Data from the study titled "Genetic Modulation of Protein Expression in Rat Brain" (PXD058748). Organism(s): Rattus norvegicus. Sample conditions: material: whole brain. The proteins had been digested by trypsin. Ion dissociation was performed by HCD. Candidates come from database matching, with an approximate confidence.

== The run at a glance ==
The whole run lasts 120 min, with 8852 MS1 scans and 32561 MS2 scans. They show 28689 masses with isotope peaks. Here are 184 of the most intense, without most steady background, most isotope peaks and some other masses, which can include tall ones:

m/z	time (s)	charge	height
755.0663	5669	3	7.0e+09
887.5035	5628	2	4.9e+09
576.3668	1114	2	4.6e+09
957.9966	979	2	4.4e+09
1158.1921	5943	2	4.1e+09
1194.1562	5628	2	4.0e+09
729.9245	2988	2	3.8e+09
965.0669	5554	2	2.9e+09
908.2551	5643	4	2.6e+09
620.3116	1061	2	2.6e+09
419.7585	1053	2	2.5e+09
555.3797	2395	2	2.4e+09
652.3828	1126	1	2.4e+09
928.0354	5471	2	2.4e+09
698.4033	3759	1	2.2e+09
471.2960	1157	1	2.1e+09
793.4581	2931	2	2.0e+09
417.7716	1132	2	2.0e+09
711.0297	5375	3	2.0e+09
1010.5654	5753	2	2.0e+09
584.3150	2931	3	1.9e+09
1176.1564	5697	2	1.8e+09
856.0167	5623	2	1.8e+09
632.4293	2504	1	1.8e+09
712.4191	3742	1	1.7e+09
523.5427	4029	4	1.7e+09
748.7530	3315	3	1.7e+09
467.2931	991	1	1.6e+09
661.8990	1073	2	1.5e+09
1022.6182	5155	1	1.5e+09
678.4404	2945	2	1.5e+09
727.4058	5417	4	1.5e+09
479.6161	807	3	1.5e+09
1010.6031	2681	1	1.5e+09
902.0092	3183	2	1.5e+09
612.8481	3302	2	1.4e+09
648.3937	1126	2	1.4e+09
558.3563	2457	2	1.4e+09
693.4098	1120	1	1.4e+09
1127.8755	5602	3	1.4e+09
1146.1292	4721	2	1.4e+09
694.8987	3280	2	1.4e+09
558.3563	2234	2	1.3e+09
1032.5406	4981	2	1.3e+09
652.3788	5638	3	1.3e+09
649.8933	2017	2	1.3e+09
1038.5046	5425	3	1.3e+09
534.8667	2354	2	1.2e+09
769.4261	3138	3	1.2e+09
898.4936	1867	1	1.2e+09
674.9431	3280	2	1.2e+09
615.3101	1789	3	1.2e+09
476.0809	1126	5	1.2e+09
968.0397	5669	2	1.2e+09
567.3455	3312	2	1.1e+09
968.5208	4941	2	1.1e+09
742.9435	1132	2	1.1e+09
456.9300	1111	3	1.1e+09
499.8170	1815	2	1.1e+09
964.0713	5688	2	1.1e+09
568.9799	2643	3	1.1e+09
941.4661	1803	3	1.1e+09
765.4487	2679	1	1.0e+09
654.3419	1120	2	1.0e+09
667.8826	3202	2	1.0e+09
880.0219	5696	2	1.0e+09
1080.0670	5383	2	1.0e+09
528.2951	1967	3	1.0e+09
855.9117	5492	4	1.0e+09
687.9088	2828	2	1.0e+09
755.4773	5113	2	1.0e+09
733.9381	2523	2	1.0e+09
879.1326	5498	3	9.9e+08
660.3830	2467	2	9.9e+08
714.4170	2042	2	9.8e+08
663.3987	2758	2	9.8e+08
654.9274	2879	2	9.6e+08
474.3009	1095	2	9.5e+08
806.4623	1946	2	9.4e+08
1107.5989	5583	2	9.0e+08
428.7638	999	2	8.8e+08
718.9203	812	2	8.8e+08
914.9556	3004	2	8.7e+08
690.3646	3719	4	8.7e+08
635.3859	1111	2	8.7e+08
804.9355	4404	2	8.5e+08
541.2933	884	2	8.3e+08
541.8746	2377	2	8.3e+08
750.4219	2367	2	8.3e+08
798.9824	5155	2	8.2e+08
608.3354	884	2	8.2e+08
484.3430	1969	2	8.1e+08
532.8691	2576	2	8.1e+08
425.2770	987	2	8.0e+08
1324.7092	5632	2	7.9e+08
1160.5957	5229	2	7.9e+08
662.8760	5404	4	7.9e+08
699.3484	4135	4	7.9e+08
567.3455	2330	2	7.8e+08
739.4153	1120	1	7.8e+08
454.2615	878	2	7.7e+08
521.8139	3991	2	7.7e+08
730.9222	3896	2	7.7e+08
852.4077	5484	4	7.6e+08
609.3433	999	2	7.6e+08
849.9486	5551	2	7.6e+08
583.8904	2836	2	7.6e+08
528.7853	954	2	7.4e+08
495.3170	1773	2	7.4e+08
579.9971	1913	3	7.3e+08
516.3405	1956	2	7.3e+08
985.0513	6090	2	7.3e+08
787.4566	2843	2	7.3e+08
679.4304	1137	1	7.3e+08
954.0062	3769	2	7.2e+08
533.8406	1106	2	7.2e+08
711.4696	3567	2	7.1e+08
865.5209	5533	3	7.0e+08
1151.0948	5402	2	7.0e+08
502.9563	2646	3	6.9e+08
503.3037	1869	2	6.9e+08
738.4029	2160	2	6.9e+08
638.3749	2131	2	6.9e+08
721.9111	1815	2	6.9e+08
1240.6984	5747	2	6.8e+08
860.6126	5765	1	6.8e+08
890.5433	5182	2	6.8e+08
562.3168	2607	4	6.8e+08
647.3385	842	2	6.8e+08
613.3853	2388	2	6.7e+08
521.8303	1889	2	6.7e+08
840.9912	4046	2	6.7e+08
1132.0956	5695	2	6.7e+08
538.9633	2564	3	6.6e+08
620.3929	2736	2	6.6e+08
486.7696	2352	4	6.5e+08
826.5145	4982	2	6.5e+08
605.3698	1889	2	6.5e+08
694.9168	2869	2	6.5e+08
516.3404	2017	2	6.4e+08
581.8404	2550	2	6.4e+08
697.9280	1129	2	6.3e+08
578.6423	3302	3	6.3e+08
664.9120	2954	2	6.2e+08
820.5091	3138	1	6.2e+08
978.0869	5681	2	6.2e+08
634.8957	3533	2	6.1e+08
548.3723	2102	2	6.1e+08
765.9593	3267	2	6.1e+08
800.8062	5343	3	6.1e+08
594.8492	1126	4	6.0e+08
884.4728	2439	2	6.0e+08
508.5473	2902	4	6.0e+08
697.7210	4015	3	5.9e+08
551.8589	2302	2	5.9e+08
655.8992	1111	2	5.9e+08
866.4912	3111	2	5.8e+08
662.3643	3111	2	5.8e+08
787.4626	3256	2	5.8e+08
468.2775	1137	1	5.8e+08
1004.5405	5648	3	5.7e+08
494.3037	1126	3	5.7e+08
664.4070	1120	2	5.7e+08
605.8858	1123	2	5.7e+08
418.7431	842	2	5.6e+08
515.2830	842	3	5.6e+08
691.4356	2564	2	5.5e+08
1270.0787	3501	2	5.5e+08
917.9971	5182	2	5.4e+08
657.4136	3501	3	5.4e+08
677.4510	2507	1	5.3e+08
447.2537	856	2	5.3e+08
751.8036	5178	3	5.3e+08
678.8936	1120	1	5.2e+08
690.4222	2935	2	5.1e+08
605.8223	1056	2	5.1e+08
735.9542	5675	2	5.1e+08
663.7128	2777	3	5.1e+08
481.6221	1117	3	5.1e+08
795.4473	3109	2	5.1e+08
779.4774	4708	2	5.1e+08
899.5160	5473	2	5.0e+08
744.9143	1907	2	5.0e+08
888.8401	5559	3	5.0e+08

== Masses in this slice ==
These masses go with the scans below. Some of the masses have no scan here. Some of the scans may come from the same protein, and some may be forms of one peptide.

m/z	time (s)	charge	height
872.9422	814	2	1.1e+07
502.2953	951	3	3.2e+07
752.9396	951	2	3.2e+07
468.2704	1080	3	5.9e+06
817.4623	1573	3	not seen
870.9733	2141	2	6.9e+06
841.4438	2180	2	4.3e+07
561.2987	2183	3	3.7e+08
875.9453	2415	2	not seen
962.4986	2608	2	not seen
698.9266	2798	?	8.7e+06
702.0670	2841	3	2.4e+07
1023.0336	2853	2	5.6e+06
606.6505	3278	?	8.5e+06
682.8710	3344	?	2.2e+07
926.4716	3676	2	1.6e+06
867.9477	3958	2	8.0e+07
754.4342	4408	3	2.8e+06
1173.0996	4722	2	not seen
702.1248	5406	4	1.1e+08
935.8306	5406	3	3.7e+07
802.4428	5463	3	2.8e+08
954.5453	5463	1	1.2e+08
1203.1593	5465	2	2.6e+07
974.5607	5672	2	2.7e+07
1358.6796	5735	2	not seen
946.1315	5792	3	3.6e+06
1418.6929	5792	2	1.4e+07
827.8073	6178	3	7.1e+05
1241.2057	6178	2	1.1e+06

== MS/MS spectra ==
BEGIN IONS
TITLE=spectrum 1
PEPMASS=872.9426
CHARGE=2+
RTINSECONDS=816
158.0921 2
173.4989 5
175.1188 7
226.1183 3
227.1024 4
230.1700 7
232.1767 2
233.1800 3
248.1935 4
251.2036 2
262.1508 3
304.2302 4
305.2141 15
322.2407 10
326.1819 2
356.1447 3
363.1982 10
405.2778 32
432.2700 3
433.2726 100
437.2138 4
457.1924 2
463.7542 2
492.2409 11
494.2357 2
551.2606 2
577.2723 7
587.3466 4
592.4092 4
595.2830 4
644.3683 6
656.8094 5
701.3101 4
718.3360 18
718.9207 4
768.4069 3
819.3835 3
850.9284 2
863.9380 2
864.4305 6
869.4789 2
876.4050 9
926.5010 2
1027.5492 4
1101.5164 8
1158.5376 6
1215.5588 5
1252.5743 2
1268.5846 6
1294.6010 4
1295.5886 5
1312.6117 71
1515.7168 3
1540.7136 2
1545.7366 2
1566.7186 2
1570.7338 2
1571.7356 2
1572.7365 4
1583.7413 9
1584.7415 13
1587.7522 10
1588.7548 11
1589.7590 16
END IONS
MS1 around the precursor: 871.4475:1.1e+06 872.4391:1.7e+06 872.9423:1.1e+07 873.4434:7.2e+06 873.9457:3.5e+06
Sequence: (tmtpro)-QPGGPQGTPEETSR (99%)
Identified fragments:
| m/z | ion |
|---|---|
| 433.2726 | b1 |
| 1312.6117 | y13 |
| 405.2778 | a1 |
| 718.3360 | y6 |
| 305.2141 | whole tag |
| 492.2409 | y4 |
| 363.1982 | y3 |
| 876.4050 | y8 |
| 1101.5164 | y10 |
| 175.1188 | y1 |
| 644.3683 | b4 |
| 864.4305 | parent-NH3++ |
| 1158.5376 | y11 |
| 1295.5886 | y13-NH3 |
| 1215.5588 | y12 |
| 656.8094 | y13++ |
| 437.2138 | internal-PGGPQ |
| 1294.6010 | y13-H2O |
| 587.3466 | b3 |
| 701.3101 | y6-NH3 |
| 227.1024 | internal-PE |
| 1027.5492 | b8 |
| 356.1447 | internal-PEE |
| 262.1508 | y2 |
| 819.3835 | y7 |
| 226.1183 | internal-PQ |
| 869.4789 | b6 |
| 158.0921 | y1-NH3 |
| 551.2606 | y10++ |
| 494.2357 | internal-PGGPQG |
| 863.9380 | parent-H2O++ |
| 926.5010 | b7 |
| 457.1924 | internal-TPEE |

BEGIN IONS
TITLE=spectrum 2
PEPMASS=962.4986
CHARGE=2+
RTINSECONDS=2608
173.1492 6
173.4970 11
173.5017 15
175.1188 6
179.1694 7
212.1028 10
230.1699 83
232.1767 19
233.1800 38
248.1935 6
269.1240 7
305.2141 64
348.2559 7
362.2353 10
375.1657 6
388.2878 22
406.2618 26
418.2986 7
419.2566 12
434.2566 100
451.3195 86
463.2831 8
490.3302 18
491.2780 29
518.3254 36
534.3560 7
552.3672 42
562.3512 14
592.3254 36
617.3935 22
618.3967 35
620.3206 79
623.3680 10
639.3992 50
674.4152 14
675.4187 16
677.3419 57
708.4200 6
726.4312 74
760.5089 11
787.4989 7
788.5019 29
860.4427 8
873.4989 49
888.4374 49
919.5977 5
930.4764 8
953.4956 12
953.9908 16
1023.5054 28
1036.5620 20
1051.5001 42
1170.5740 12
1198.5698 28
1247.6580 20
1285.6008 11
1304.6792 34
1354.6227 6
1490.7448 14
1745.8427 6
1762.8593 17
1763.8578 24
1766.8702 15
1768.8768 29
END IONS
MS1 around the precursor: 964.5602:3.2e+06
Sequence: (tmtpro)-EGEGPNYFSSTK(tmtpro) (99%)
Identified fragments:
| m/z | ion |
|---|---|
| 434.2566 | b1 |
| 451.3195 | y1 |
| 620.3206 | b3 |
| 726.4312 | y4 |
| 305.2141 | whole tag |
| 677.3419 | b4 |
| 639.3992 | y3 |
| 888.4374 | b6 |
| 873.4989 | y5 |
| 1051.5001 | b7 |
| 552.3672 | y2 |
| 592.3254 | a3 |
| 1304.6792 | y9 |
| 491.2780 | b2 |
| 1023.5054 | a7 |
| 1198.5698 | b8 |
| 406.2618 | a1 |
| 1036.5620 | y6 |
| 1247.6580 | y8 |
| 953.9908 | parent-NH3++ |
| 1490.7448 | y11 |
| 1170.5740 | a8 |
| 953.4956 | parent-H2O++ |
| 1285.6008 | b9 |
| 212.1028 | internal-PN |
| 860.4427 | a6 |
| 463.2831 | a2 |
| 269.1240 | internal-GPN |
| 534.3560 | y2-H2O |
| 375.1657 | internal-PNY |
| 1354.6227 | b10-H2O |
| 708.4200 | y4-H2O |

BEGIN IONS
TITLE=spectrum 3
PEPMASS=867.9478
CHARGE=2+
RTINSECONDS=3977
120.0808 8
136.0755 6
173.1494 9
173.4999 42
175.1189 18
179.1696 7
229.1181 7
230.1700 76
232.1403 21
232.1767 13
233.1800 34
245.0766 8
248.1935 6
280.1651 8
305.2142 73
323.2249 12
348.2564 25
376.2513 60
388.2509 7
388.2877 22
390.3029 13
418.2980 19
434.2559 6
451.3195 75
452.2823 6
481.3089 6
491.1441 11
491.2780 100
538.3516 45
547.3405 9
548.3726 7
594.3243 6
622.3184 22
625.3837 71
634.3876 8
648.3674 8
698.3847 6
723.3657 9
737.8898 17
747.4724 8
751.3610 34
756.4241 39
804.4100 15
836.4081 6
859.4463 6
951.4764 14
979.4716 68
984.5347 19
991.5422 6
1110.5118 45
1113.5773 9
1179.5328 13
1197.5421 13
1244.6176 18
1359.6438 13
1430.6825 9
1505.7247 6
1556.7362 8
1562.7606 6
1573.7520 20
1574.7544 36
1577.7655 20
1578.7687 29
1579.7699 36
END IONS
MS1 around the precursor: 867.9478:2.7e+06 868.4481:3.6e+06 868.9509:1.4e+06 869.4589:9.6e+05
Sequence: (tmtpro)-ADMEDLMSSK(tmtpro) (99%)
Identified fragments:
| m/z | ion |
|---|---|
| 491.2780 | b2 |
| 451.3195 | y1 |
| 305.2142 | whole tag |
| 625.3837 | y3 |
| 979.4716 | b6 |
| 376.2513 | b1 |
| 538.3516 | y2 |
| 1110.5118 | b7 |
| 756.4241 | y4 |
| 751.3610 | b4 |
| 348.2564 | a1 |
| 622.3184 | b3 |
| 984.5347 | y6 |
| 1244.6176 | y8 |
| 951.4764 | a6 |
| 1359.6438 | y9 |
| 1179.5328 | b8-H2O |
| 1197.5421 | b8 |
| 491.1441 | internal-DMED |
| 1113.5773 | y7 |
| 723.3657 | a4 |
| 245.0766 | internal-ED |
| 229.1181 | internal-DL |
| 594.3243 | a3 |

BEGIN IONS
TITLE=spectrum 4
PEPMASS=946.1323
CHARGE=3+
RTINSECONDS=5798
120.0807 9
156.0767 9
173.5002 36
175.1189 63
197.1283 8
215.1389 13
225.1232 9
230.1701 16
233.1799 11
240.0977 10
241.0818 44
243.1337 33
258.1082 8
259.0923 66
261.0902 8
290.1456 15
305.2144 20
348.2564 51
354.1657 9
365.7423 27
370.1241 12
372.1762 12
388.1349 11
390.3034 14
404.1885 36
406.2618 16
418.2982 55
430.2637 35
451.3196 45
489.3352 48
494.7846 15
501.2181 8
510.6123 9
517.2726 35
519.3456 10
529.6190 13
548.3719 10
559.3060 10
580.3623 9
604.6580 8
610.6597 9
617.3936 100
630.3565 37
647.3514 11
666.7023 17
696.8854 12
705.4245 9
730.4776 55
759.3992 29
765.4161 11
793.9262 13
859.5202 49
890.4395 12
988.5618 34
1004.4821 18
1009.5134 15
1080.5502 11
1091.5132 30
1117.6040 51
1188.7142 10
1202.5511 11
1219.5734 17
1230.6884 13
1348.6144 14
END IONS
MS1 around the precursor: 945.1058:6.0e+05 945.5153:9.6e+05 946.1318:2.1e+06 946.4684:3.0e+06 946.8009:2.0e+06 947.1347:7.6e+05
Sequence: (tmtpro)-IAQLEEELEEEQSNMELLNDR (99%)
Identified fragments:
| m/z | ion |
|---|---|
| 617.3936 | b3 |
| 259.0923 | internal-EE |
| 175.1189 | y1 |
| 418.2982 | b1 |
| 730.4776 | b4 |
| 1117.6040 | b7 |
| 859.5202 | b5 |
| 489.3352 | b2 |
| 241.0818 | internal-EE-H2O |
| 630.3565 | y5 |
| 404.1885 | y3 |
| 517.2726 | y4 |
| 988.5618 | b6 |
| 243.1337 | internal-LE |
| 1091.5132 | y9 |
| 759.3992 | y6 |
| 305.2144 | whole tag |
| 1004.4821 | y8 |
| 1219.5734 | y10 |
| 290.1456 | y2 |
| 390.3034 | a1 |
| 1348.6144 | y11 |
| 215.1389 | internal-LE-CO |
| 1230.6884 | b8 |
| 370.1241 | internal-EEE-H2O |
| 372.1762 | internal-LEE |
| 890.4395 | y7 |
| 388.1349 | internal-EEE |
| 1202.5511 | y10-NH3 |
| 240.0977 | internal-EQ-H2O |
| 354.1657 | internal-LEE-H2O |
| 225.1232 | internal-LE-H2O |
| 261.0902 | internal-ME |
| 258.1082 | internal-EQ |
| 501.2181 | internal-LEEE |

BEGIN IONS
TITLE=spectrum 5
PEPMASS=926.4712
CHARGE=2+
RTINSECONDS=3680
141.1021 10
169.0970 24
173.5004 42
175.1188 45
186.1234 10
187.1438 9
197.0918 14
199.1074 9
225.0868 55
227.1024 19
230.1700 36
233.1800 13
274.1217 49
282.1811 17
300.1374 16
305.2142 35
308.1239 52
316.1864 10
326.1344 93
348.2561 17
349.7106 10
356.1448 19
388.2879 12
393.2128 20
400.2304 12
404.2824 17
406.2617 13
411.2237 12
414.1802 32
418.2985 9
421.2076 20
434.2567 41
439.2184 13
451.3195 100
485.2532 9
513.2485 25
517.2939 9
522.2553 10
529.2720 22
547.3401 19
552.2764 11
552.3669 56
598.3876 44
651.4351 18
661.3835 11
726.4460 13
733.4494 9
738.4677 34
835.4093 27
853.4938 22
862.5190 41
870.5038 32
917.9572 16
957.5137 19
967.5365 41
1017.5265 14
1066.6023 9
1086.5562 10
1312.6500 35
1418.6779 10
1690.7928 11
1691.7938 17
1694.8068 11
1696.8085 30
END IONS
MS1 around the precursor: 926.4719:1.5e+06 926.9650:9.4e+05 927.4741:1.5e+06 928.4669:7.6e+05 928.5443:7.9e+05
Sequence: (tmtpro)-ELNNQNPWTFER (90%)
Identified fragments:
| m/z | ion |
|---|---|
| 175.1188 | y1 |
| 434.2567 | b1 |
| 305.2142 | whole tag |
| 835.4093 | y6 |
| 547.3401 | b2 |
| 917.9572 | parent-NH3++ |
| 1017.5265 | b6 |
| 406.2617 | a1 |
| 661.3835 | b3 |
| 552.2764 | y4 |
| 1418.6779 | y11 |

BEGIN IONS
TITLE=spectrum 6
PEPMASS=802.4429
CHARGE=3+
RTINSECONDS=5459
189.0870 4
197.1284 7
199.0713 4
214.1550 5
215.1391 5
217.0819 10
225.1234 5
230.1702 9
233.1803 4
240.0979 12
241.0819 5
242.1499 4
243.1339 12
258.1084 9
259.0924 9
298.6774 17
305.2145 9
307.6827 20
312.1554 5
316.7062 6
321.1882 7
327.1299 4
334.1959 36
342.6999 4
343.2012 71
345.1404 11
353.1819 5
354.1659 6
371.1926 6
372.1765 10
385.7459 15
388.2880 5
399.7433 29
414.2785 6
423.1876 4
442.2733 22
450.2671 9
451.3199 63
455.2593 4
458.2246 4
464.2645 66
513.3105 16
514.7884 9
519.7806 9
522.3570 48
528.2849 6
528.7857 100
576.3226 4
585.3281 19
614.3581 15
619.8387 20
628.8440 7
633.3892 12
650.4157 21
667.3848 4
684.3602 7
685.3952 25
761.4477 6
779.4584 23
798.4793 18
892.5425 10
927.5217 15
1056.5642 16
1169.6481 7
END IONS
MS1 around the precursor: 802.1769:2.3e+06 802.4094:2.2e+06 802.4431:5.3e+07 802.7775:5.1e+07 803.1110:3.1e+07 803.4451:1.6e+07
Sequence: (tmtpro)-HATALEELSEQLEQAK(tmtpro) (99%)
Identified fragments:
| m/z | ion |
|---|---|
| 528.7857 | b7++ |
| 343.2012 | b4++ |
| 464.2645 | b6++ |
| 451.3199 | y1 |
| 522.3570 | y2 |
| 334.1959 | b4-H2O++ |
| 399.7433 | b5++ |
| 685.3952 | b4 |
| 779.4584 | y4 |
| 442.2733 | b1 |
| 650.4157 | y3 |
| 307.6827 | b3++ |
| 619.8387 | b9-H2O++ |
| 585.3281 | b8++ |
| 798.4793 | b5 |
| 298.6774 | b3-H2O++ |
| 1056.5642 | b7 |
| 513.3105 | b2 |
| 614.3581 | b3 |
| 927.5217 | b6 |
| 240.0979 | internal-EQ-H2O |
| 633.3892 | y3-NH3 |
| 243.1339 | internal-LE |
| 345.1404 | internal-SEQ |
| 217.0819 | internal-SE |
| 372.1765 | internal-LEE |
| 892.5425 | y5 |
| 305.2145 | whole tag |
| 258.1084 | internal-EQ |
| 519.7806 | b7-H2O++ |
| 259.0924 | internal-EE |
| 684.3602 | b10-H2O++ |
| 1169.6481 | b8 |
| 628.8440 | b9++ |
| 354.1659 | internal-LEE-H2O |
| 761.4477 | y4-H2O |
| 414.2785 | a1 |
| 371.1926 | internal-EQL |
| 215.1391 | internal-LE-CO |
| 241.0819 | internal-EE-H2O |
| 353.1819 | internal-EQL-H2O |
| 214.1550 | internal-QL-CO |
| 225.1234 | internal-LE-H2O |
| 455.2593 | b6-H2O++ |
| 189.0870 | internal-SE-CO |
| 327.1299 | internal-SEQ-H2O |
| 199.0713 | internal-SE-H2O |
| 667.3848 | b4-H2O |
| 458.2246 | internal-LSEQ |
| 242.1499 | internal-QL |
| 576.3226 | b8-H2O++ |

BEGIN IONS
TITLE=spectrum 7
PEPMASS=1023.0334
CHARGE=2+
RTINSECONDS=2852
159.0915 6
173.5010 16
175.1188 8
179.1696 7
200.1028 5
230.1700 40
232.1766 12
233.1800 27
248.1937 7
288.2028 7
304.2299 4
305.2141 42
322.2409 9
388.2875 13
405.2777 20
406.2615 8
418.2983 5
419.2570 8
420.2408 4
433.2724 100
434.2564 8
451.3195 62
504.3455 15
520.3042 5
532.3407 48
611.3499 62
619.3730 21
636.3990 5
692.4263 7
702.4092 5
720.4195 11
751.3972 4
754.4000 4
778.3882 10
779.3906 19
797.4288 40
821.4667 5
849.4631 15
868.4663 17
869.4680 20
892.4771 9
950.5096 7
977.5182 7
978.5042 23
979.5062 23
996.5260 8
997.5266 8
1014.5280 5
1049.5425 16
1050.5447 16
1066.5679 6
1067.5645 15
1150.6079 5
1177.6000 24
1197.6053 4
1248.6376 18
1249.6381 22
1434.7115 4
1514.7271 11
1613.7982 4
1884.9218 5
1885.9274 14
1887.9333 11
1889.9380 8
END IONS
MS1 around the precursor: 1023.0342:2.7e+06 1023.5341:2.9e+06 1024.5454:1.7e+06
Sequence: (tmtpro)-QVSTEEAQAWC(cam)K(tmtpro) (99%)
Identified fragments:
| m/z | ion |
|---|---|
| 433.2724 | b1 |
| 451.3195 | y1 |
| 611.3499 | y2 |
| 532.3407 | b2 |
| 305.2141 | whole tag |
| 797.4288 | y3 |
| 1177.6000 | b8 |
| 979.5062 | y5-NH3 |
| 978.5042 | b6 |
| 1249.6381 | b9 iso1 |
| 619.3730 | b3 |
| 405.2777 | a1 |
| 1248.6376 | b9 |
| 868.4663 | y4 |
| 1050.5447 | y6-NH3 |
| 1049.5425 | b7 |
| 504.3455 | a2 |
| 1067.5645 | y6 |
| 849.4631 | b5 |
| 720.4195 | b4 |
| 997.5266 | y5 iso1 |
| 996.5260 | y5 |
| 692.4263 | a4 |
| 950.5096 | a6 |
| 159.0915 | W immonium |
| 702.4092 | b4-H2O |
| 821.4667 | a5 |
| 1014.5280 | parent-NH3++ |
| 200.1028 | internal-AQ |
| 1434.7115 | b10 |

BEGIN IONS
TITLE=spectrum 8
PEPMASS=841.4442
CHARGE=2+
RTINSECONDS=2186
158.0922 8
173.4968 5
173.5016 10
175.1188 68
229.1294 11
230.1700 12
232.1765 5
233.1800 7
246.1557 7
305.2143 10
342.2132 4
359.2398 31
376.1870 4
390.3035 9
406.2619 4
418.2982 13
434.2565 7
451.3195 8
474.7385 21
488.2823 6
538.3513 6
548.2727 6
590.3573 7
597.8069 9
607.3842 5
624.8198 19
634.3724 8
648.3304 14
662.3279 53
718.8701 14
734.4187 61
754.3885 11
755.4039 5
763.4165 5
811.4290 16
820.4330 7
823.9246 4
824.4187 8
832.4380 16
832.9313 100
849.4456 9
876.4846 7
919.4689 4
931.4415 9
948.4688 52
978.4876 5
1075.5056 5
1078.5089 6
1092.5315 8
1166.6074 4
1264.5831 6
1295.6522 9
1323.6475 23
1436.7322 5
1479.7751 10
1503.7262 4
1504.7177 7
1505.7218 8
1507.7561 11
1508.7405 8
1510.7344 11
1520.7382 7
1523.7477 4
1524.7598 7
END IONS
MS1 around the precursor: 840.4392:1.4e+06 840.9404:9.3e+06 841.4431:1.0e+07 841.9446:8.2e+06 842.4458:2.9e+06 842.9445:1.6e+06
Sequence: (tmtpro)-ERNEDFVEIAR (99%)
Identified fragments:
| m/z | ion |
|---|---|
| 832.9313 | parent-NH3++ |
| 175.1188 | y1 |
| 734.4187 | y6 |
| 662.3279 | b8++ |
| 948.4688 | b5 |
| 359.2398 | y3 |
| 1323.6475 | b8 |
| 474.7385 | b5++ |
| 624.8198 | y10++ |
| 832.4380 | parent-H2O++ |
| 718.8701 | b9++ |
| 1507.7561 | b10 |
| 229.1294 | y2-NH3 |
| 754.3885 | b10++ |
| 1479.7751 | a10 |
| 305.2143 | whole tag |
| 849.4456 | y7 |
| 1295.6522 | a8 |
| 931.4415 | b5-NH3 |
| 597.8069 | b7++ |
| 158.0922 | y1-NH3 |
| 1092.5315 | y9 |
| 434.2565 | b1 |
| 590.3573 | b2 |
| 246.1557 | y2 |
| 488.2823 | y4 |
| 548.2727 | b6++ |
| 1078.5089 | b6-NH3 |
| 1436.7322 | b9 |
| 978.4876 | y8 |
| 1075.5056 | y9-NH3 |
| 406.2619 | a1 |
| 376.1870 | internal-FVE |
| 342.2132 | y3-NH3 |

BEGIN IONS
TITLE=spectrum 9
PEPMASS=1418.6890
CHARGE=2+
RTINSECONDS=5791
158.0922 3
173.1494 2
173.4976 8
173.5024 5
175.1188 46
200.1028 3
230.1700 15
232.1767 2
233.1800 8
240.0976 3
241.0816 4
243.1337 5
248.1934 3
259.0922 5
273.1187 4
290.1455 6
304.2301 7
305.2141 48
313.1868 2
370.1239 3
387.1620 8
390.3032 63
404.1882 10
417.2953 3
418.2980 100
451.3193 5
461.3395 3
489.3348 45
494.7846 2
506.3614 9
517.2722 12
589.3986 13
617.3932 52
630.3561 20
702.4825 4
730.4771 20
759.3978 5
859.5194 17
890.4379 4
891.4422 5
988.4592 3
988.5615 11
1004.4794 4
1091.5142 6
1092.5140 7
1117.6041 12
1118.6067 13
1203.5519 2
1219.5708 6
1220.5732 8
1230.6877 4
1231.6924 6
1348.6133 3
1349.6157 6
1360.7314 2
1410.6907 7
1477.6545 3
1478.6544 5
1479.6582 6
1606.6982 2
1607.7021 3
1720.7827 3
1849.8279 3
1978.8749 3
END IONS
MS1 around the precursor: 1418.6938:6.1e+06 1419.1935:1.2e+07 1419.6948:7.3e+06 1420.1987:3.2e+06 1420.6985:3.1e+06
Same neutral mass as scan 4, in a different charge state and at about the same time. The peaks in common include scan 4's y4, y5, y6, y7, y8, y9, y10 and y11.
Sequence: (tmtpro)-IAQLEEELEEEQSNMELLNDR (99%)
Identified fragments:
| m/z | ion |
|---|---|
| 418.2980 | b1 |
| 390.3032 | a1 |
| 617.3932 | b3 |
| 305.2141 | whole tag |
| 175.1188 | y1 |
| 489.3348 | b2 |
| 630.3561 | y5 |
| 730.4771 | b4 |
| 859.5194 | b5 |
| 589.3986 | a3 |
| 1118.6067 | b7 iso1 |
| 1117.6041 | b7 |
| 517.2722 | y4 |
| 988.5615 | b6 |
| 404.1882 | y3 |
| 1220.5732 | y10 iso1 |
| 387.1620 | y3-NH3 |
| 1092.5140 | y9 iso1 |
| 1219.5708 | y10 |
| 290.1455 | y2 |
| 1091.5142 | y9 |
| 1479.6582 | y12 iso2 |
| 1231.6924 | b8 iso1 |
| 759.3978 | y6 |
| 243.1337 | internal-LE |
| 259.0922 | internal-EE |
| 1478.6544 | y12 iso1 |
| 891.4422 | y7 iso1 |
| 890.4379 | y7 |
| 702.4825 | a4 |
| 1230.6877 | b8 |
| 241.0816 | internal-EE-H2O |
| 1004.4794 | y8 |
| 273.1187 | y2-NH3 |
| 158.0922 | y1-NH3 |
| 1348.6133 | y11 |
| 1607.7021 | y13 iso1 |
| 461.3395 | a2 |
| 1477.6545 | y12 |
| 200.1028 | internal-AQ |
| 1606.6982 | y13 |
| 313.1868 | internal-AQL |

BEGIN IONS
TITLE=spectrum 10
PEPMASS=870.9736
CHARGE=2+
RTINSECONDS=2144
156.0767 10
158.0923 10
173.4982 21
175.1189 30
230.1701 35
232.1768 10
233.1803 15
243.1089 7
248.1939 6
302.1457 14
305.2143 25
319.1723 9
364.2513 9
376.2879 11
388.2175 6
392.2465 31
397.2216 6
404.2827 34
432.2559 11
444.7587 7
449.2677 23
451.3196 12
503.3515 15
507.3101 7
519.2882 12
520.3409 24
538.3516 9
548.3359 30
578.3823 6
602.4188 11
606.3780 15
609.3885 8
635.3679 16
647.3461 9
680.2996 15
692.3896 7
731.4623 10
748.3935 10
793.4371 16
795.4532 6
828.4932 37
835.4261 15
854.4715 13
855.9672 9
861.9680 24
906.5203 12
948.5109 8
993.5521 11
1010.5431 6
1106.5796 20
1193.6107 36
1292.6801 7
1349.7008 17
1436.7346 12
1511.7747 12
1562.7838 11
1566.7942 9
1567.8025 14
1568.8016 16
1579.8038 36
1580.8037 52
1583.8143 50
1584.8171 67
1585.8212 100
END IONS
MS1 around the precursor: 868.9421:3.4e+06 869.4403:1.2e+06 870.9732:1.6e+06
Sequence: (tmtpro)-SGVSGTLSTQSLGSR (99%)
Identified fragments:
| m/z | ion |
|---|---|
| 1193.6107 | y12 |
| 392.2465 | b1 |
| 548.3359 | b3 |
| 175.1189 | y1 |
| 305.2143 | whole tag |
| 520.3409 | a3 |
| 861.9680 | parent-H2O++ |
| 449.2677 | b2 |
| 1106.5796 | y11 |
| 1349.7008 | y14 |
| 635.3679 | b4 |
| 793.4371 | b6 |
| 835.4261 | y8 |
| 302.1457 | y3-NH3 |
| 906.5203 | b7 |
| 519.2882 | y5 |
| 432.2559 | y4 |
| 993.5521 | b8 |
| 748.3935 | y7 |
| 158.0923 | y1-NH3 |
| 319.1723 | y3 |
| 364.2513 | a1 |
| 647.3461 | y6 |
| 948.5109 | y9 |
| 692.3896 | b5 |
| 1292.6801 | y13 |

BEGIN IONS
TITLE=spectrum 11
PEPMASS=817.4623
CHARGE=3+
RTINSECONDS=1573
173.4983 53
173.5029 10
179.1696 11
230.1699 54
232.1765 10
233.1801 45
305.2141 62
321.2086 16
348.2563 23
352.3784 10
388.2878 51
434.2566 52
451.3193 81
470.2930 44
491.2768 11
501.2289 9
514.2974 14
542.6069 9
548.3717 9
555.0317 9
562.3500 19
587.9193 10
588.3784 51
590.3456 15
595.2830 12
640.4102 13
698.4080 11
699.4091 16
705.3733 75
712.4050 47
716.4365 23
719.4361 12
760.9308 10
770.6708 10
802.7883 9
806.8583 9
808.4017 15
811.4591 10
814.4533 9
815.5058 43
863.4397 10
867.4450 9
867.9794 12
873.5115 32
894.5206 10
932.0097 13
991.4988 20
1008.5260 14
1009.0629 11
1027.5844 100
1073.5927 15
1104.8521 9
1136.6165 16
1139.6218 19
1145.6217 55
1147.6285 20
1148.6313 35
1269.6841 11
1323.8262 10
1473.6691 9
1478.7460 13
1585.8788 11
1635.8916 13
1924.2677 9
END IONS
Sequence: (tmtpro)-EGVDGTQK(tmtpro)PDVQHK(tmtpro) (99%)
Identified fragments:
| m/z | ion |
|---|---|
| 1027.5844 | y6 |
| 451.3193 | y1 |
| 705.3733 | b4 |
| 305.2141 | whole tag |
| 434.2566 | b1 |
| 588.3784 | y2 |
| 712.4050 | b8++ |
| 815.5058 | y4 |
| 873.5115 | y10++ |
| 716.4365 | y3 |
| 991.4988 | b7 |
| 562.3500 | a3 |
| 699.4091 | y3-NH3 |
| 590.3456 | b3 |
| 514.2974 | y6++ |
| 1635.8916 | b10 |
| 932.0097 | b12++ |
| 867.9794 | b11++ |
| 719.4361 | internal-GTQK(tmtpro) |
| 1009.0629 | y13++ |
| 491.2768 | b2 |
| 811.4591 | parent-H2O+++ |
| 863.4397 | b6 |
| 760.9308 | b9++ |

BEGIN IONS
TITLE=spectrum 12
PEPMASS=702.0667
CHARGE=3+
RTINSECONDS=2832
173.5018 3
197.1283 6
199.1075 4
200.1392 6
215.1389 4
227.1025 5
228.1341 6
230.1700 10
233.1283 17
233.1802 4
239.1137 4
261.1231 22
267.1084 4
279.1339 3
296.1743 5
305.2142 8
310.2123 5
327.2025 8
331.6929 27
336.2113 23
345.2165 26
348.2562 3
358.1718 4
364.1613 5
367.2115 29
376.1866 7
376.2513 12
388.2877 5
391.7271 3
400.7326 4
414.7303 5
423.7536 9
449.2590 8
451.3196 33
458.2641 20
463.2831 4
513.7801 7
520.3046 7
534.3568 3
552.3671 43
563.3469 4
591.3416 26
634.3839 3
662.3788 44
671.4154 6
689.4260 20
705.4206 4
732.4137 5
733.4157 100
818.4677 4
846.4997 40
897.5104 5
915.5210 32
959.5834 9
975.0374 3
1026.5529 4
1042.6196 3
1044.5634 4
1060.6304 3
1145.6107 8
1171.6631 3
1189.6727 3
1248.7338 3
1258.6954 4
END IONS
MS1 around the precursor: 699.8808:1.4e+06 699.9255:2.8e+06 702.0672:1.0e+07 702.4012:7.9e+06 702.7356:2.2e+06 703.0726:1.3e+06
Sequence: (tmtpro)-ASGAAAIITEPEHTK(tmtpro) (99%)
Identified fragments:
| m/z | ion |
|---|---|
| 733.4157 | b6 |
| 662.3788 | b5 |
| 552.3671 | y2 |
| 846.4997 | b7 |
| 451.3196 | y1 |
| 915.5210 | y5 |
| 345.2165 | y3++ |
| 591.3416 | b4 |
| 336.2113 | y3-H2O++ |
| 689.4260 | y3 |
| 458.2641 | y5++ |
| 376.2513 | b1 |
| 959.5834 | b8 |
| 1145.6107 | y7 |
| 305.2142 | whole tag |
| 327.2025 | internal-AAAI |
| 449.2590 | y5-H2O++ |
| 520.3046 | b3 |
| 513.7801 | y6-H2O++ |
| 197.1283 | internal-IT-H2O |
| 671.4154 | y3-H2O |
| 897.5104 | y5-H2O |
| 364.1613 | internal-PEH |
| 227.1025 | internal-EP |
| 463.2831 | b2 |
| 199.1075 | internal-EP-CO |
| 267.1084 | internal-EH |
| 818.4677 | y4 |
| 705.4206 | a6 |
| 239.1137 | internal-HT |
| 1026.5529 | y6-H2O |
| 400.7326 | y4-H2O++ |
| 563.3469 | a4 |
| 1258.6954 | y8 |
| 215.1389 | internal-IT |
| 1044.5634 | y6 |
| 1060.6304 | b9 |
| 348.2562 | a1 |
| 1189.6727 | b10 |
| 534.3568 | y2-H2O |
| 634.3839 | a5 |
| 1171.6631 | b10-H2O |
| 1042.6196 | b9-H2O |

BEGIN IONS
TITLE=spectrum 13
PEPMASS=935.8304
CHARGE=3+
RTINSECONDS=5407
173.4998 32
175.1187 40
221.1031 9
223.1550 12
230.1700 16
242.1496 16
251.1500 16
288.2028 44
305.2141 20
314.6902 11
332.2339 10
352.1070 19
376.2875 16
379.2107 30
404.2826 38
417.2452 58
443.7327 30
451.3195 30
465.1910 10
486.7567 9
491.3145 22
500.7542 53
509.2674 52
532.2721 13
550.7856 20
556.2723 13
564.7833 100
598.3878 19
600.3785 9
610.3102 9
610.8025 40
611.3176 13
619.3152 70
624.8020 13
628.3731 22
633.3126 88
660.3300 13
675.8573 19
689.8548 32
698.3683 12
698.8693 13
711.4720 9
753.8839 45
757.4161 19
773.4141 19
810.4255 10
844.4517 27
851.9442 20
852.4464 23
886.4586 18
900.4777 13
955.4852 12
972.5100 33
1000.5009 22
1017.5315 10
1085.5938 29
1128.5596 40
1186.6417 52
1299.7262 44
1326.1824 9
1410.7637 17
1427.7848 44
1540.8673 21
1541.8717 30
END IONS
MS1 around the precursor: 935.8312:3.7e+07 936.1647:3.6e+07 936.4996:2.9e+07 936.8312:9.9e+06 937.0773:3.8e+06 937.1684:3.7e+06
Sequence: (tmtpro)-VSHEENQHLQLTIQALQDELR (99%)
Identified fragments:
| m/z | ion |
|---|---|
| 564.7833 | b7++ |
| 633.3126 | b8++ |
| 417.2452 | y3 |
| 500.7542 | b6++ |
| 1186.6417 | y10 |
| 753.8839 | b10++ |
| 1427.7848 | y12 |
| 288.2028 | y2 |
| 1299.7262 | y11 |
| 175.1187 | y1 |
| 1128.5596 | b7 |
| 404.2826 | b1 |
| 972.5100 | y8 |
| 689.8548 | b9++ |
| 379.2107 | b4++ |
| 443.7327 | b5++ |
| 1541.8717 | y13 iso1 |
| 1085.5938 | y9 |
| 844.4517 | y7 |
| 852.4464 | b12-H2O++ iso1 |
| 1000.5009 | b6 |
| 491.3145 | b2 |
| 628.3731 | b3 |
| 1540.8673 | y13 |
| 305.2141 | whole tag |
| 851.9442 | b12-H2O++ |
| 757.4161 | b4 |
| 773.4141 | y6 |
| 886.4586 | b5 |
| 1410.7637 | y12-NH3 |
| 251.1500 | internal-HL |
| 242.1496 | internal-LQ |
| 376.2875 | a1 |
| 624.8020 | b8-NH3++ |
| 660.3300 | y5 |
| 556.2723 | b7-NH3++ |
| 532.2721 | y4 |
| 955.4852 | y8-NH3 |
| 223.1550 | internal-HL-CO |
| 314.6902 | b3++ |
| 810.4255 | b11++ |
| 600.3785 | a3 |
| 486.7567 | y8++ |

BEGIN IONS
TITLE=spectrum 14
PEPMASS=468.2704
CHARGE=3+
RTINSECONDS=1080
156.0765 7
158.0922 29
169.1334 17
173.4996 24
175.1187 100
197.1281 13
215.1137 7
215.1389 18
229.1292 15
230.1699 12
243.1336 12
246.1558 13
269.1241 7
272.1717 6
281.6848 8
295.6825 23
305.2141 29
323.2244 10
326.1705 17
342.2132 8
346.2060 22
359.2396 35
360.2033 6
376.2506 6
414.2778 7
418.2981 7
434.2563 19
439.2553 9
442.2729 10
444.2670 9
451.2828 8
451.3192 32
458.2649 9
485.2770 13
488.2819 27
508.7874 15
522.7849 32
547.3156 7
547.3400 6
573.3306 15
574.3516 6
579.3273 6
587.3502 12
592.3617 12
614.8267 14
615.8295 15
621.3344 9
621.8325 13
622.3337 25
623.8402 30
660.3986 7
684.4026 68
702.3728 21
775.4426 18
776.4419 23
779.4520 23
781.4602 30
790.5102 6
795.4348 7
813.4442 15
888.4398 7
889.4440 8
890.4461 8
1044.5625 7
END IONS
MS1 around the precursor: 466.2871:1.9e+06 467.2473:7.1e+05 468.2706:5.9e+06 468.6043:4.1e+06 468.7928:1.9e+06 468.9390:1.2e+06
Sequence: (tmtpro)-EREPVELAR (99%)
Identified fragments:
| m/z | ion |
|---|---|
| 175.1187 | y1 |
| 684.4026 | y6 |
| 359.2396 | y3 |
| 522.7849 | b6++ |
| 158.0922 | y1-NH3 |
| 305.2141 | whole tag |
| 488.2819 | y4 |
| 295.6825 | b2++ |
| 702.3728 | b3-NH3 |
| 434.2563 | b1 |
| 215.1389 | internal-EL-CO |
| 326.1705 | internal-EPV |
| 169.1334 | internal-PV-CO |
| 229.1292 | y2-NH3 |
| 813.4442 | y7 |
| 573.3306 | b2-NH3 |
| 246.1558 | y2 |
| 485.2770 | y8++ |
| 197.1281 | internal-PV |
| 587.3502 | y5 |
| 243.1336 | internal-EL |
| 458.2649 | b5++ |
| 439.2553 | internal-PVEL |
| 342.2132 | y3-NH3 |
| 795.4348 | y7-H2O |
| 1044.5625 | b6 |
| 360.2033 | b3++ |
| 579.3273 | b7++ |

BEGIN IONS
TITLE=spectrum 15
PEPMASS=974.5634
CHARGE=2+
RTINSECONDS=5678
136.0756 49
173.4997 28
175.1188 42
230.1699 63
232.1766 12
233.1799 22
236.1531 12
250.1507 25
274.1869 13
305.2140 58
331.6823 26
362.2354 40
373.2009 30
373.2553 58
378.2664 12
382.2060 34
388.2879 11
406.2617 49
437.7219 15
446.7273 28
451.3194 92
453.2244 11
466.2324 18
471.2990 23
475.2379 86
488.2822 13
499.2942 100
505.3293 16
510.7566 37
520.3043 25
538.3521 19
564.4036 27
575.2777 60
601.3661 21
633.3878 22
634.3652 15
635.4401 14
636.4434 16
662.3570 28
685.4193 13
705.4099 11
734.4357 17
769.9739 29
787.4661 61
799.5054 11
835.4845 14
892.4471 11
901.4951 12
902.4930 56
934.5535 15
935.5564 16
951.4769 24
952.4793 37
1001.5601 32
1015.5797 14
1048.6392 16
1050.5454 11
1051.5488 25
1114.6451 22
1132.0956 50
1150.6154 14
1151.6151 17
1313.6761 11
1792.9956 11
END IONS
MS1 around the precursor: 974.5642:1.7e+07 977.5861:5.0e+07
Sequence: (tmtpro)-TNLTTVLSEFSK(tmtpro) (99%)
Identified fragments:
| m/z | ion |
|---|---|
| 451.3194 | y1 |
| 305.2140 | whole tag |
| 406.2617 | b1 |
| 520.3043 | b2 |
| 633.3878 | b3 |
| 538.3521 | y2 |
| 734.4357 | b4 |
| 935.5564 | b6 iso1 |
| 934.5535 | b6 |
| 835.4845 | b5 |
| 685.4193 | y3 |
| 378.2664 | a1 |
| 901.4951 | y5 |

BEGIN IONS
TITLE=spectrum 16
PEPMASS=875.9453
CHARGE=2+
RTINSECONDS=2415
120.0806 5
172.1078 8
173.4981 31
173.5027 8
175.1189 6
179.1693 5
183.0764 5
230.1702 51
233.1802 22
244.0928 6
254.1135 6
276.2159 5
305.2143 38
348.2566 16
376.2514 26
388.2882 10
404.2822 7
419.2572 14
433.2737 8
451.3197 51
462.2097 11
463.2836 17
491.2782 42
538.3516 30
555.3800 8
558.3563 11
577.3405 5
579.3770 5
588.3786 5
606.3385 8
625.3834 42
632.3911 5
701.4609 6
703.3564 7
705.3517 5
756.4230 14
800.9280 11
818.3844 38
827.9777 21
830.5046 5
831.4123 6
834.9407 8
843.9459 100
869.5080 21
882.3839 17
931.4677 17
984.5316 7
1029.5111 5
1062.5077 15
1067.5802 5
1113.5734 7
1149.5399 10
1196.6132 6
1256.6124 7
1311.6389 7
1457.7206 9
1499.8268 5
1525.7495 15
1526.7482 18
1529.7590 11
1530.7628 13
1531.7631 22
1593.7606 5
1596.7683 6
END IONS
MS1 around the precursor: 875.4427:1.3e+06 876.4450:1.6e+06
Relative to scan 3, the neutral mass is about 15.99 Da heavier. Shared peaks include that scan's b1, b2, y1, y2, y3, y4, y6 and y7.
Sequence: (tmtpro)-ADM(ox)EDLMSSK(tmtpro) (99%)
Identified fragments:
| m/z | ion |
|---|---|
| 843.9459 | parent-CH4SO++ |
| 451.3197 | y1 |
| 491.2782 | b2 |
| 625.3834 | y3 |
| 818.3844 | b5-CH4SO |
| 305.2143 | whole tag |
| 538.3516 | y2 |
| 376.2514 | b1 |
| 869.5080 | y5 |
| 931.4677 | b6-CH4SO |
| 882.3839 | b5 |
| 463.2836 | a2 |
| 348.2566 | a1 |
| 1062.5077 | b7-CH4SO |
| 756.4230 | y4 |
| 1149.5399 | b8-CH4SO |
| 703.3564 | b4-CH4SO |
| 1311.6389 | y9-CH4SO |
| 1113.5734 | y7 |
| 984.5316 | y6 |
| 1196.6132 | y8-CH4SO |

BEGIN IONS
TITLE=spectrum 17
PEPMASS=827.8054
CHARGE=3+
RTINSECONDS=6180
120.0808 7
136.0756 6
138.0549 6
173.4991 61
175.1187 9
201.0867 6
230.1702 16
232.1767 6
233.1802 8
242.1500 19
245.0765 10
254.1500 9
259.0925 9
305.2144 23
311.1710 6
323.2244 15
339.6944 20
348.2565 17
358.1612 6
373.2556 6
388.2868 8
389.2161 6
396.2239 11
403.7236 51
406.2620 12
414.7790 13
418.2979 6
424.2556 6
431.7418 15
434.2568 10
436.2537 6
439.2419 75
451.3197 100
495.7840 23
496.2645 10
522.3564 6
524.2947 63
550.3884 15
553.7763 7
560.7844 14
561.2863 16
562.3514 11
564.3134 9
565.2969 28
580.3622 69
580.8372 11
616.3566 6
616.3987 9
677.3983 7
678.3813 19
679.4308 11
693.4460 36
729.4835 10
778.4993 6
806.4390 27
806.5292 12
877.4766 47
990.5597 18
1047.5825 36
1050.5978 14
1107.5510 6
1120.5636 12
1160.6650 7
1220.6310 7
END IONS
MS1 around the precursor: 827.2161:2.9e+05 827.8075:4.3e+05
Sequence: (tmtpro)-EMLQALGLASIDELIEK(tmtpro) (99%)
Identified fragments:
| m/z | ion |
|---|---|
| 451.3197 | y1 |
| 580.3622 | y2 |
| 877.4766 | b5 |
| 1047.5825 | b7 |
| 693.4460 | y3 |
| 565.2969 | b2 |
| 806.4390 | b4 |
| 305.2144 | whole tag |
| 678.3813 | b3 |
| 242.1500 | internal-ALG |
| 990.5597 | b6 |
| 1050.5978 | y6 |
| 806.5292 | y4 |
| 406.2620 | a1 |
| 562.3514 | y2-H2O |
| 434.2568 | b1 |
| 1160.6650 | b8 |
| 358.1612 | internal-IDE |

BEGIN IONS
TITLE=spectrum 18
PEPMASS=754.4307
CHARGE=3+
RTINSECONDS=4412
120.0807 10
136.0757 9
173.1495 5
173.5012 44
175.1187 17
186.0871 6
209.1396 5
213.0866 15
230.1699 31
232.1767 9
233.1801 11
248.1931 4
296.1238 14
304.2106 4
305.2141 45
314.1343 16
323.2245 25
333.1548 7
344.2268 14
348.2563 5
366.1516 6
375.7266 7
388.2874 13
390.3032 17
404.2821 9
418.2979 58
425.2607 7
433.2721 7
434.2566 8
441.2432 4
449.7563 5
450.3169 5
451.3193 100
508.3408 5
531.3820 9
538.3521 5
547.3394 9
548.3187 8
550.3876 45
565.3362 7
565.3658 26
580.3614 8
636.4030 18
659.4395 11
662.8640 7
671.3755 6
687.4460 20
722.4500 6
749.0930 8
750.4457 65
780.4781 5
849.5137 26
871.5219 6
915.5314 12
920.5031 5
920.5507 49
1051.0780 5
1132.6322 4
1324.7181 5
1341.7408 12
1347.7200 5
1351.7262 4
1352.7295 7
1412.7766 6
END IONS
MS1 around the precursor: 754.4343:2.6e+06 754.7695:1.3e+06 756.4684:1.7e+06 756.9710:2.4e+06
Sequence: (tmtpro)-IFANVAPDTINNHVK(tmtpro) (99%)
Identified fragments:
| m/z | ion |
|---|---|
| 451.3193 | y1 |
| 750.4457 | b4 |
| 418.2979 | b1 |
| 920.5507 | b6 |
| 550.3876 | y2 |
| 305.2141 | whole tag |
| 565.3658 | b2 |
| 849.5137 | b5 |
| 687.4460 | y3 |
| 636.4030 | b3 |
| 390.3032 | a1 |
| 314.1343 | internal-PDT |
| 213.0866 | internal-PD |
| 344.2268 | y3++ |
| 296.1238 | internal-PDT-H2O |
| 915.5314 | y5 |
| 1341.7408 | y9 |
| 120.0807 | F immonium |
| 333.1548 | internal-FAN |
| 565.3362 | y7++ |
| 662.8640 | y9-NH3++ |
| 1412.7766 | y10 |
| 186.0871 | internal-AN |
| 366.1516 | internal-NNH |
| 671.3755 | y9++ |
| 722.4500 | a4 |
| 449.7563 | y5-NH3++ |
| 1324.7181 | y9-NH3 |
| 1132.6322 | b8 |

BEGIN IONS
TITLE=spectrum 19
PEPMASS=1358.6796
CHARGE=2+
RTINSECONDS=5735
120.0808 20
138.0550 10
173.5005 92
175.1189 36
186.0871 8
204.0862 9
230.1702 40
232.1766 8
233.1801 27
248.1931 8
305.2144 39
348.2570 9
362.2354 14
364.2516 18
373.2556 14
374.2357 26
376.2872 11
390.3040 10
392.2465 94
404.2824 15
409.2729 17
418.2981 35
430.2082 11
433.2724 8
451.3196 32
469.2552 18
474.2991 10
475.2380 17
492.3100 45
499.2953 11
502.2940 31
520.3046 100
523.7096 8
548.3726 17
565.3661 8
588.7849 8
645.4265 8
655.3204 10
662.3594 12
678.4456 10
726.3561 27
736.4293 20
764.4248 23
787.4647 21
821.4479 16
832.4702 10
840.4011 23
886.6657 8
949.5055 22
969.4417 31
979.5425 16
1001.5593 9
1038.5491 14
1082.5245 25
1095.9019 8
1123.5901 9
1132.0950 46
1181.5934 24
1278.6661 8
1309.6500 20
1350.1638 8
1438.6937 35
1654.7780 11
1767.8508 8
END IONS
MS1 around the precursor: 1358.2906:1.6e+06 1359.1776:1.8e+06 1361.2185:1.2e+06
Sequence: (tmtpro)-SQPFGQLTDEQVIENAGEFFR (99%)
Identified fragments:
| m/z | ion |
|---|---|
| 520.3046 | b2 |
| 392.2465 | b1 |
| 492.3100 | a2 |
| 305.2144 | whole tag |
| 175.1189 | y1 |
| 1438.6937 | y12 |
| 502.2940 | b2-H2O |
| 969.4417 | y8 |
| 726.3561 | y6 |
| 1082.5245 | y9 |
| 1181.5934 | y10 |
| 840.4011 | y7 |
| 764.4248 | b4 |
| 949.5055 | b6 |
| 120.0808 | F immonium |
| 1309.6500 | y11 |
| 736.4293 | a4 |
| 364.2516 | a1 |
| 469.2552 | y3 |
| 821.4479 | b5 |
| 1654.7780 | y14 |
| 430.2082 | internal-QPFG |
| 655.3204 | y5 |
| 1767.8508 | y15 |
| 186.0871 | internal-GQ |
| 1350.1638 | parent-NH3++ |
| 1278.6661 | b9 |

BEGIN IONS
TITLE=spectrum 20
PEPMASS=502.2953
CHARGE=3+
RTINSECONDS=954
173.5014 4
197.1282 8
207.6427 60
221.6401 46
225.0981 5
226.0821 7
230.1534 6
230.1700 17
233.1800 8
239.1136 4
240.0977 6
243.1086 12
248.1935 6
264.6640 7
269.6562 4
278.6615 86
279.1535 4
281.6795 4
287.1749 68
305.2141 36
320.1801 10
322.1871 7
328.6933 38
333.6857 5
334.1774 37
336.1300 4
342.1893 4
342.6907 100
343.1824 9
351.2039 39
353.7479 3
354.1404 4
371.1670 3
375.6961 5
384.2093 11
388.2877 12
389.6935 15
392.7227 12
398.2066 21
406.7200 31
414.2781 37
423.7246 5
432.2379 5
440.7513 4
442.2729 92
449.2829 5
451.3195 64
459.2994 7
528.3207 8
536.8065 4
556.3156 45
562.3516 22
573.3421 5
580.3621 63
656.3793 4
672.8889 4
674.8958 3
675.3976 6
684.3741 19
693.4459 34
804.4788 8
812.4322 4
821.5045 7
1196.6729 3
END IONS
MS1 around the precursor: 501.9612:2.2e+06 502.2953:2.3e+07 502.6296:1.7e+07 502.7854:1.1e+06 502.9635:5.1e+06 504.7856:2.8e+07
Sequence: (tmtpro)-HNQQLEK(tmtpro) (99%)
Identified fragments:
| m/z | ion |
|---|---|
| 342.6907 | b3++ |
| 442.2729 | b1 |
| 278.6615 | b2++ |
| 451.3195 | y1 |
| 580.3621 | y2 |
| 221.6401 | b1++ |
| 556.3156 | b2 |
| 334.1774 | b3-NH3++ |
| 414.2781 | a1 |
| 305.2141 | whole tag |
| 693.4459 | y3 |
| 406.7200 | b4++ |
| 562.3516 | y2-H2O |
| 398.2066 | b4-NH3++ |
| 684.3741 | b3 |
| 243.1086 | internal-NQ |
| 804.4788 | y4-NH3 |
| 528.3207 | a2 |
| 821.5045 | y4 |
| 333.6857 | b3-H2O++ |
| 281.6795 | y2-H2O++ |
| 656.3793 | a3 |
| 812.4322 | b4 |
| 269.6562 | b2-H2O++ |
| 371.1670 | internal-NQQ |

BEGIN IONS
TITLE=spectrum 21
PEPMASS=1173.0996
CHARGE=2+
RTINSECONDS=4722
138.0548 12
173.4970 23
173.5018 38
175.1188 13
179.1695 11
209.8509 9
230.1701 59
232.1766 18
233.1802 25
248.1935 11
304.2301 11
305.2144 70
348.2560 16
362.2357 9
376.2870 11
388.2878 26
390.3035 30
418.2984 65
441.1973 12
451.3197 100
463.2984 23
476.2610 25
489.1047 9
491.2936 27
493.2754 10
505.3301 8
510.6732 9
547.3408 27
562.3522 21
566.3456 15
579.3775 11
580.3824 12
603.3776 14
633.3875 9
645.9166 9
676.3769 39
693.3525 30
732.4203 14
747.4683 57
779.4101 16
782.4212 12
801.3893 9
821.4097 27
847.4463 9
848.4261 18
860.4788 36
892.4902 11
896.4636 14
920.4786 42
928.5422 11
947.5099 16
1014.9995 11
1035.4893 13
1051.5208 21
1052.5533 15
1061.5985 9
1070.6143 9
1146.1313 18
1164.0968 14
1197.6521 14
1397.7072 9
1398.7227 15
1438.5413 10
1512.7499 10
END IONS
Sequence: (tmtpro)-WSDQVMLEGVNSEDK(tmtpro) (99%)
Identified fragments:
| m/z | ion |
|---|---|
| 451.3197 | y1 |
| 305.2144 | whole tag |
| 920.4786 | b5 |
| 693.3525 | b3 |
| 821.4097 | b4 |
| 491.2936 | b1 |
| 463.2984 | a1 |
| 1051.5208 | b6 |
| 1052.5533 | y7 |
| 566.3456 | y2 |
| 896.4636 | y5 |
| 1164.0968 | parent-H2O++ |
| 782.4212 | y4 |
| 892.4902 | a5 |

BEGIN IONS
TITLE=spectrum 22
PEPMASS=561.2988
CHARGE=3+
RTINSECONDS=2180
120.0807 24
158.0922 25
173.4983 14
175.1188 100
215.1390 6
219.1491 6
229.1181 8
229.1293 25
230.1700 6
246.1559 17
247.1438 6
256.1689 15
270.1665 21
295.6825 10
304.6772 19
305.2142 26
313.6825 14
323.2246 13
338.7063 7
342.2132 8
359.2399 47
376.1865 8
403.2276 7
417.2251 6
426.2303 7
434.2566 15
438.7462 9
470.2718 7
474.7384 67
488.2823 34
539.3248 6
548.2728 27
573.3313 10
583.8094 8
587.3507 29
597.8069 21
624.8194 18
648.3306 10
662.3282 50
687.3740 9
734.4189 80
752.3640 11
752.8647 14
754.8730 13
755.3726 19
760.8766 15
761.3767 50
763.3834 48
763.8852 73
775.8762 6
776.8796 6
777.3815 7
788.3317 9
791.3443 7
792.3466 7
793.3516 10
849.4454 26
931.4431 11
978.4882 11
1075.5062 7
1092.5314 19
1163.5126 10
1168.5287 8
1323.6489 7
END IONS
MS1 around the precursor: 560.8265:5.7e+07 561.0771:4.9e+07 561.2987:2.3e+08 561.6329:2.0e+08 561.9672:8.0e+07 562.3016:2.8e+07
The same neutral mass as scan 8, in a different charge state and at about the same time. The peaks in common include scan 8's y2, y3, y4, y6, y7, y8, y9 and y10++.
Sequence: (tmtpro)-ERNEDFVEIAR (99%)
Identified fragments:
| m/z | ion |
|---|---|
| 175.1188 | y1 |
| 734.4189 | y6 |
| 474.7384 | b5++ |
| 662.3282 | b8++ |
| 359.2399 | y3 |
| 488.2823 | y4 |
| 587.3507 | y5 |
| 548.2728 | b6++ |
| 305.2142 | whole tag |
| 849.4454 | y7 |
| 229.1293 | y2-NH3 |
| 158.0922 | y1-NH3 |
| 120.0807 | F immonium |
| 597.8069 | b7++ |
| 1092.5314 | y9 |
| 624.8194 | y10++ |
| 246.1559 | y2 |
| 434.2566 | b1 |
| 931.4431 | b5-NH3 |
| 978.4882 | y8 |
| 573.3313 | b2-NH3 |
| 295.6825 | b2++ |
| 687.3740 | b3-NH3 |
| 376.1865 | internal-FVE |
| 229.1181 | internal-VE |
| 342.2132 | y3-NH3 |
| 470.2718 | y4-H2O |
| 1323.6489 | b8 |
| 1075.5062 | y9-NH3 |
| 219.1491 | internal-FV-CO |
| 417.2251 | b4++ |
| 247.1438 | internal-FV |

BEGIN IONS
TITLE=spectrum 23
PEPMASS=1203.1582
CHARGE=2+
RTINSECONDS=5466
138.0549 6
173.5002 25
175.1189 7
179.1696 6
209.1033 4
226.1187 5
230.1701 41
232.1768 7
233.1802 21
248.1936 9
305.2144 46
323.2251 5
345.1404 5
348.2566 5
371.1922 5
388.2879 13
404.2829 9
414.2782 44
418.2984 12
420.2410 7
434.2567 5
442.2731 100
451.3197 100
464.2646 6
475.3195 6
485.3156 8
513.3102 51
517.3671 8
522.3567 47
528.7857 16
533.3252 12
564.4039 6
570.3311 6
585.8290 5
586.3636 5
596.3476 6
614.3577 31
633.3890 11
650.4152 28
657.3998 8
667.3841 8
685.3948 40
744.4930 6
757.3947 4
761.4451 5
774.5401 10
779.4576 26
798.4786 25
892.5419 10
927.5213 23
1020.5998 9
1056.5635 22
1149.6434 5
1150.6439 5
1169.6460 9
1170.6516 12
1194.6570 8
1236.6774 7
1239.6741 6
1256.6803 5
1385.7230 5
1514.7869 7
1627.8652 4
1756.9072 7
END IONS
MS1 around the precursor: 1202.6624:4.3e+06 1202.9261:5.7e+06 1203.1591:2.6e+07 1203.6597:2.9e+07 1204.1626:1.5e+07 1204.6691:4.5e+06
Same neutral mass as scan 6, at another charge and at about the same time. Shared peaks include scan 6's b6, b7, b8, y1, y2, y3, y4 and y5.
Sequence: (tmtpro)-HATALEELSEQLEQAK(tmtpro) (99%)
Identified fragments:
| m/z | ion |
|---|---|
| 451.3197 | y1 |
| 442.2731 | b1 |
| 513.3102 | b2 |
| 522.3567 | y2 |
| 305.2144 | whole tag |
| 414.2782 | a1 |
| 685.3948 | b4 |
| 614.3577 | b3 |
| 650.4152 | y3 |
| 779.4576 | y4 |
| 798.4786 | b5 |
| 927.5213 | b6 |
| 1056.5635 | b7 |
| 1170.6516 | b8 iso1 |
| 633.3890 | y3-NH3 |
| 892.5419 | y5 |
| 1169.6460 | b8 |
| 1020.5998 | y6 |
| 657.3998 | a4 |
| 1194.6570 | parent-NH3++ |
| 485.3156 | a2 |
| 667.3841 | b4-H2O |
| 1236.6774 | y8 |
| 596.3476 | b3-H2O |
| 1385.7230 | b10 |
| 371.1922 | internal-EQL |
| 1150.6439 | y7 iso1 |
| 1256.6803 | b9 |
| 1149.6434 | y7 |
| 761.4451 | y4-H2O |
| 345.1404 | internal-SEQ |
| 586.3636 | a3 |
| 757.3947 | b11++ |

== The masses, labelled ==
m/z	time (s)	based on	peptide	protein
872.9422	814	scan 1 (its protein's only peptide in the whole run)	(tmtpro)-QPGGPQGTPEETSR	Tmem143 (rests on one peptide)
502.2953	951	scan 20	(tmtpro)-HNQQLEK(tmtpro)	Erc2
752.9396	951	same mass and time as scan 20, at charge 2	(tmtpro)-HNQQLEK(tmtpro)	Erc2
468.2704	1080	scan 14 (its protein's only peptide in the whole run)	(tmtpro)-EREPVELAR	Sarm1 (rests on one peptide)
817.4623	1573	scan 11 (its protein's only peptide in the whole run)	(tmtpro)-EGVDGTQK(tmtpro)PDVQHK(tmtpro)	A1bg (rests on one peptide)
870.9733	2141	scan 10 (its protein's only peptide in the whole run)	(tmtpro)-SGVSGTLSTQSLGSR	Gramd1a (rests on one peptide)
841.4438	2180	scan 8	(tmtpro)-ERNEDFVEIAR	Synj1
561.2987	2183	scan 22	(tmtpro)-ERNEDFVEIAR	Synj1
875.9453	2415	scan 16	(tmtpro)-ADM(ox)EDLMSSK(tmtpro)	Myh10
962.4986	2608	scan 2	(tmtpro)-EGEGPNYFSSTK(tmtpro)	Pde4b
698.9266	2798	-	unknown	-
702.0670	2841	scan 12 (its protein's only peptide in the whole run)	(tmtpro)-ASGAAAIITEPEHTK(tmtpro)	Rcc2 (rests on one peptide)
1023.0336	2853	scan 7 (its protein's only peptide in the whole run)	(tmtpro)-QVSTEEAQAWC(cam)K(tmtpro)	Rab9a (rests on one peptide)
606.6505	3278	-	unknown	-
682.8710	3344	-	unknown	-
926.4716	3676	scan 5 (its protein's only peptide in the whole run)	(tmtpro)-ELNNQNPWTFER	Mrpl16 (rests on one peptide)
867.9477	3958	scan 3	(tmtpro)-ADMEDLMSSK(tmtpro)	Myh10
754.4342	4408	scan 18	(tmtpro)-IFANVAPDTINNHVK(tmtpro)	Nrbp1
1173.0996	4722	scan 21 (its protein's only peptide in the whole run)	(tmtpro)-WSDQVMLEGVNSEDK(tmtpro)	Rapgef1 (rests on one peptide)
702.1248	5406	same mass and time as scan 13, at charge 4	(tmtpro)-VSHEENQHLQLTIQALQDELR	Erc2
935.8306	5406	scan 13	(tmtpro)-VSHEENQHLQLTIQALQDELR	Erc2
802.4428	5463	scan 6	(tmtpro)-HATALEELSEQLEQAK(tmtpro)	Myh10
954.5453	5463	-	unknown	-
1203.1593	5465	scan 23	(tmtpro)-HATALEELSEQLEQAK(tmtpro)	Myh10
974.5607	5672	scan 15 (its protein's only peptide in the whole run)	(tmtpro)-TNLTTVLSEFSK(tmtpro)	Frmpd3 (rests on one peptide)
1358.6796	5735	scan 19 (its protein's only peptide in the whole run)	(tmtpro)-SQPFGQLTDEQVIENAGEFFR	Ddr1 (rests on one peptide)
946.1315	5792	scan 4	(tmtpro)-IAQLEEELEEEQSNMELLNDR	Myh10
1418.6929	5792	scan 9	(tmtpro)-IAQLEEELEEEQSNMELLNDR	Myh10
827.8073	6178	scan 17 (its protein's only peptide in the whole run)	(tmtpro)-EMLQALGLASIDELIEK(tmtpro)	Gldc (rests on one peptide)
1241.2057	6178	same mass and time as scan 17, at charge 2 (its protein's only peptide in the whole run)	(tmtpro)-EMLQALGLASIDELIEK(tmtpro)	Gldc (rests on one peptide)

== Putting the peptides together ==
- Scans 3, 4, 6, 9, 16 and 23: 3 peptides of Myosin-10 (Myh10, Q9JLT0). These scans cover residues 1201-1216, 1511-1520 and 1738-1758 of its 1976 residues.
- Scans 13 and 20: 2 peptides of ERC protein 2 (Erc2, Q8K3M6). These scans cover residues 213-233 and 770-776 of its 957 residues.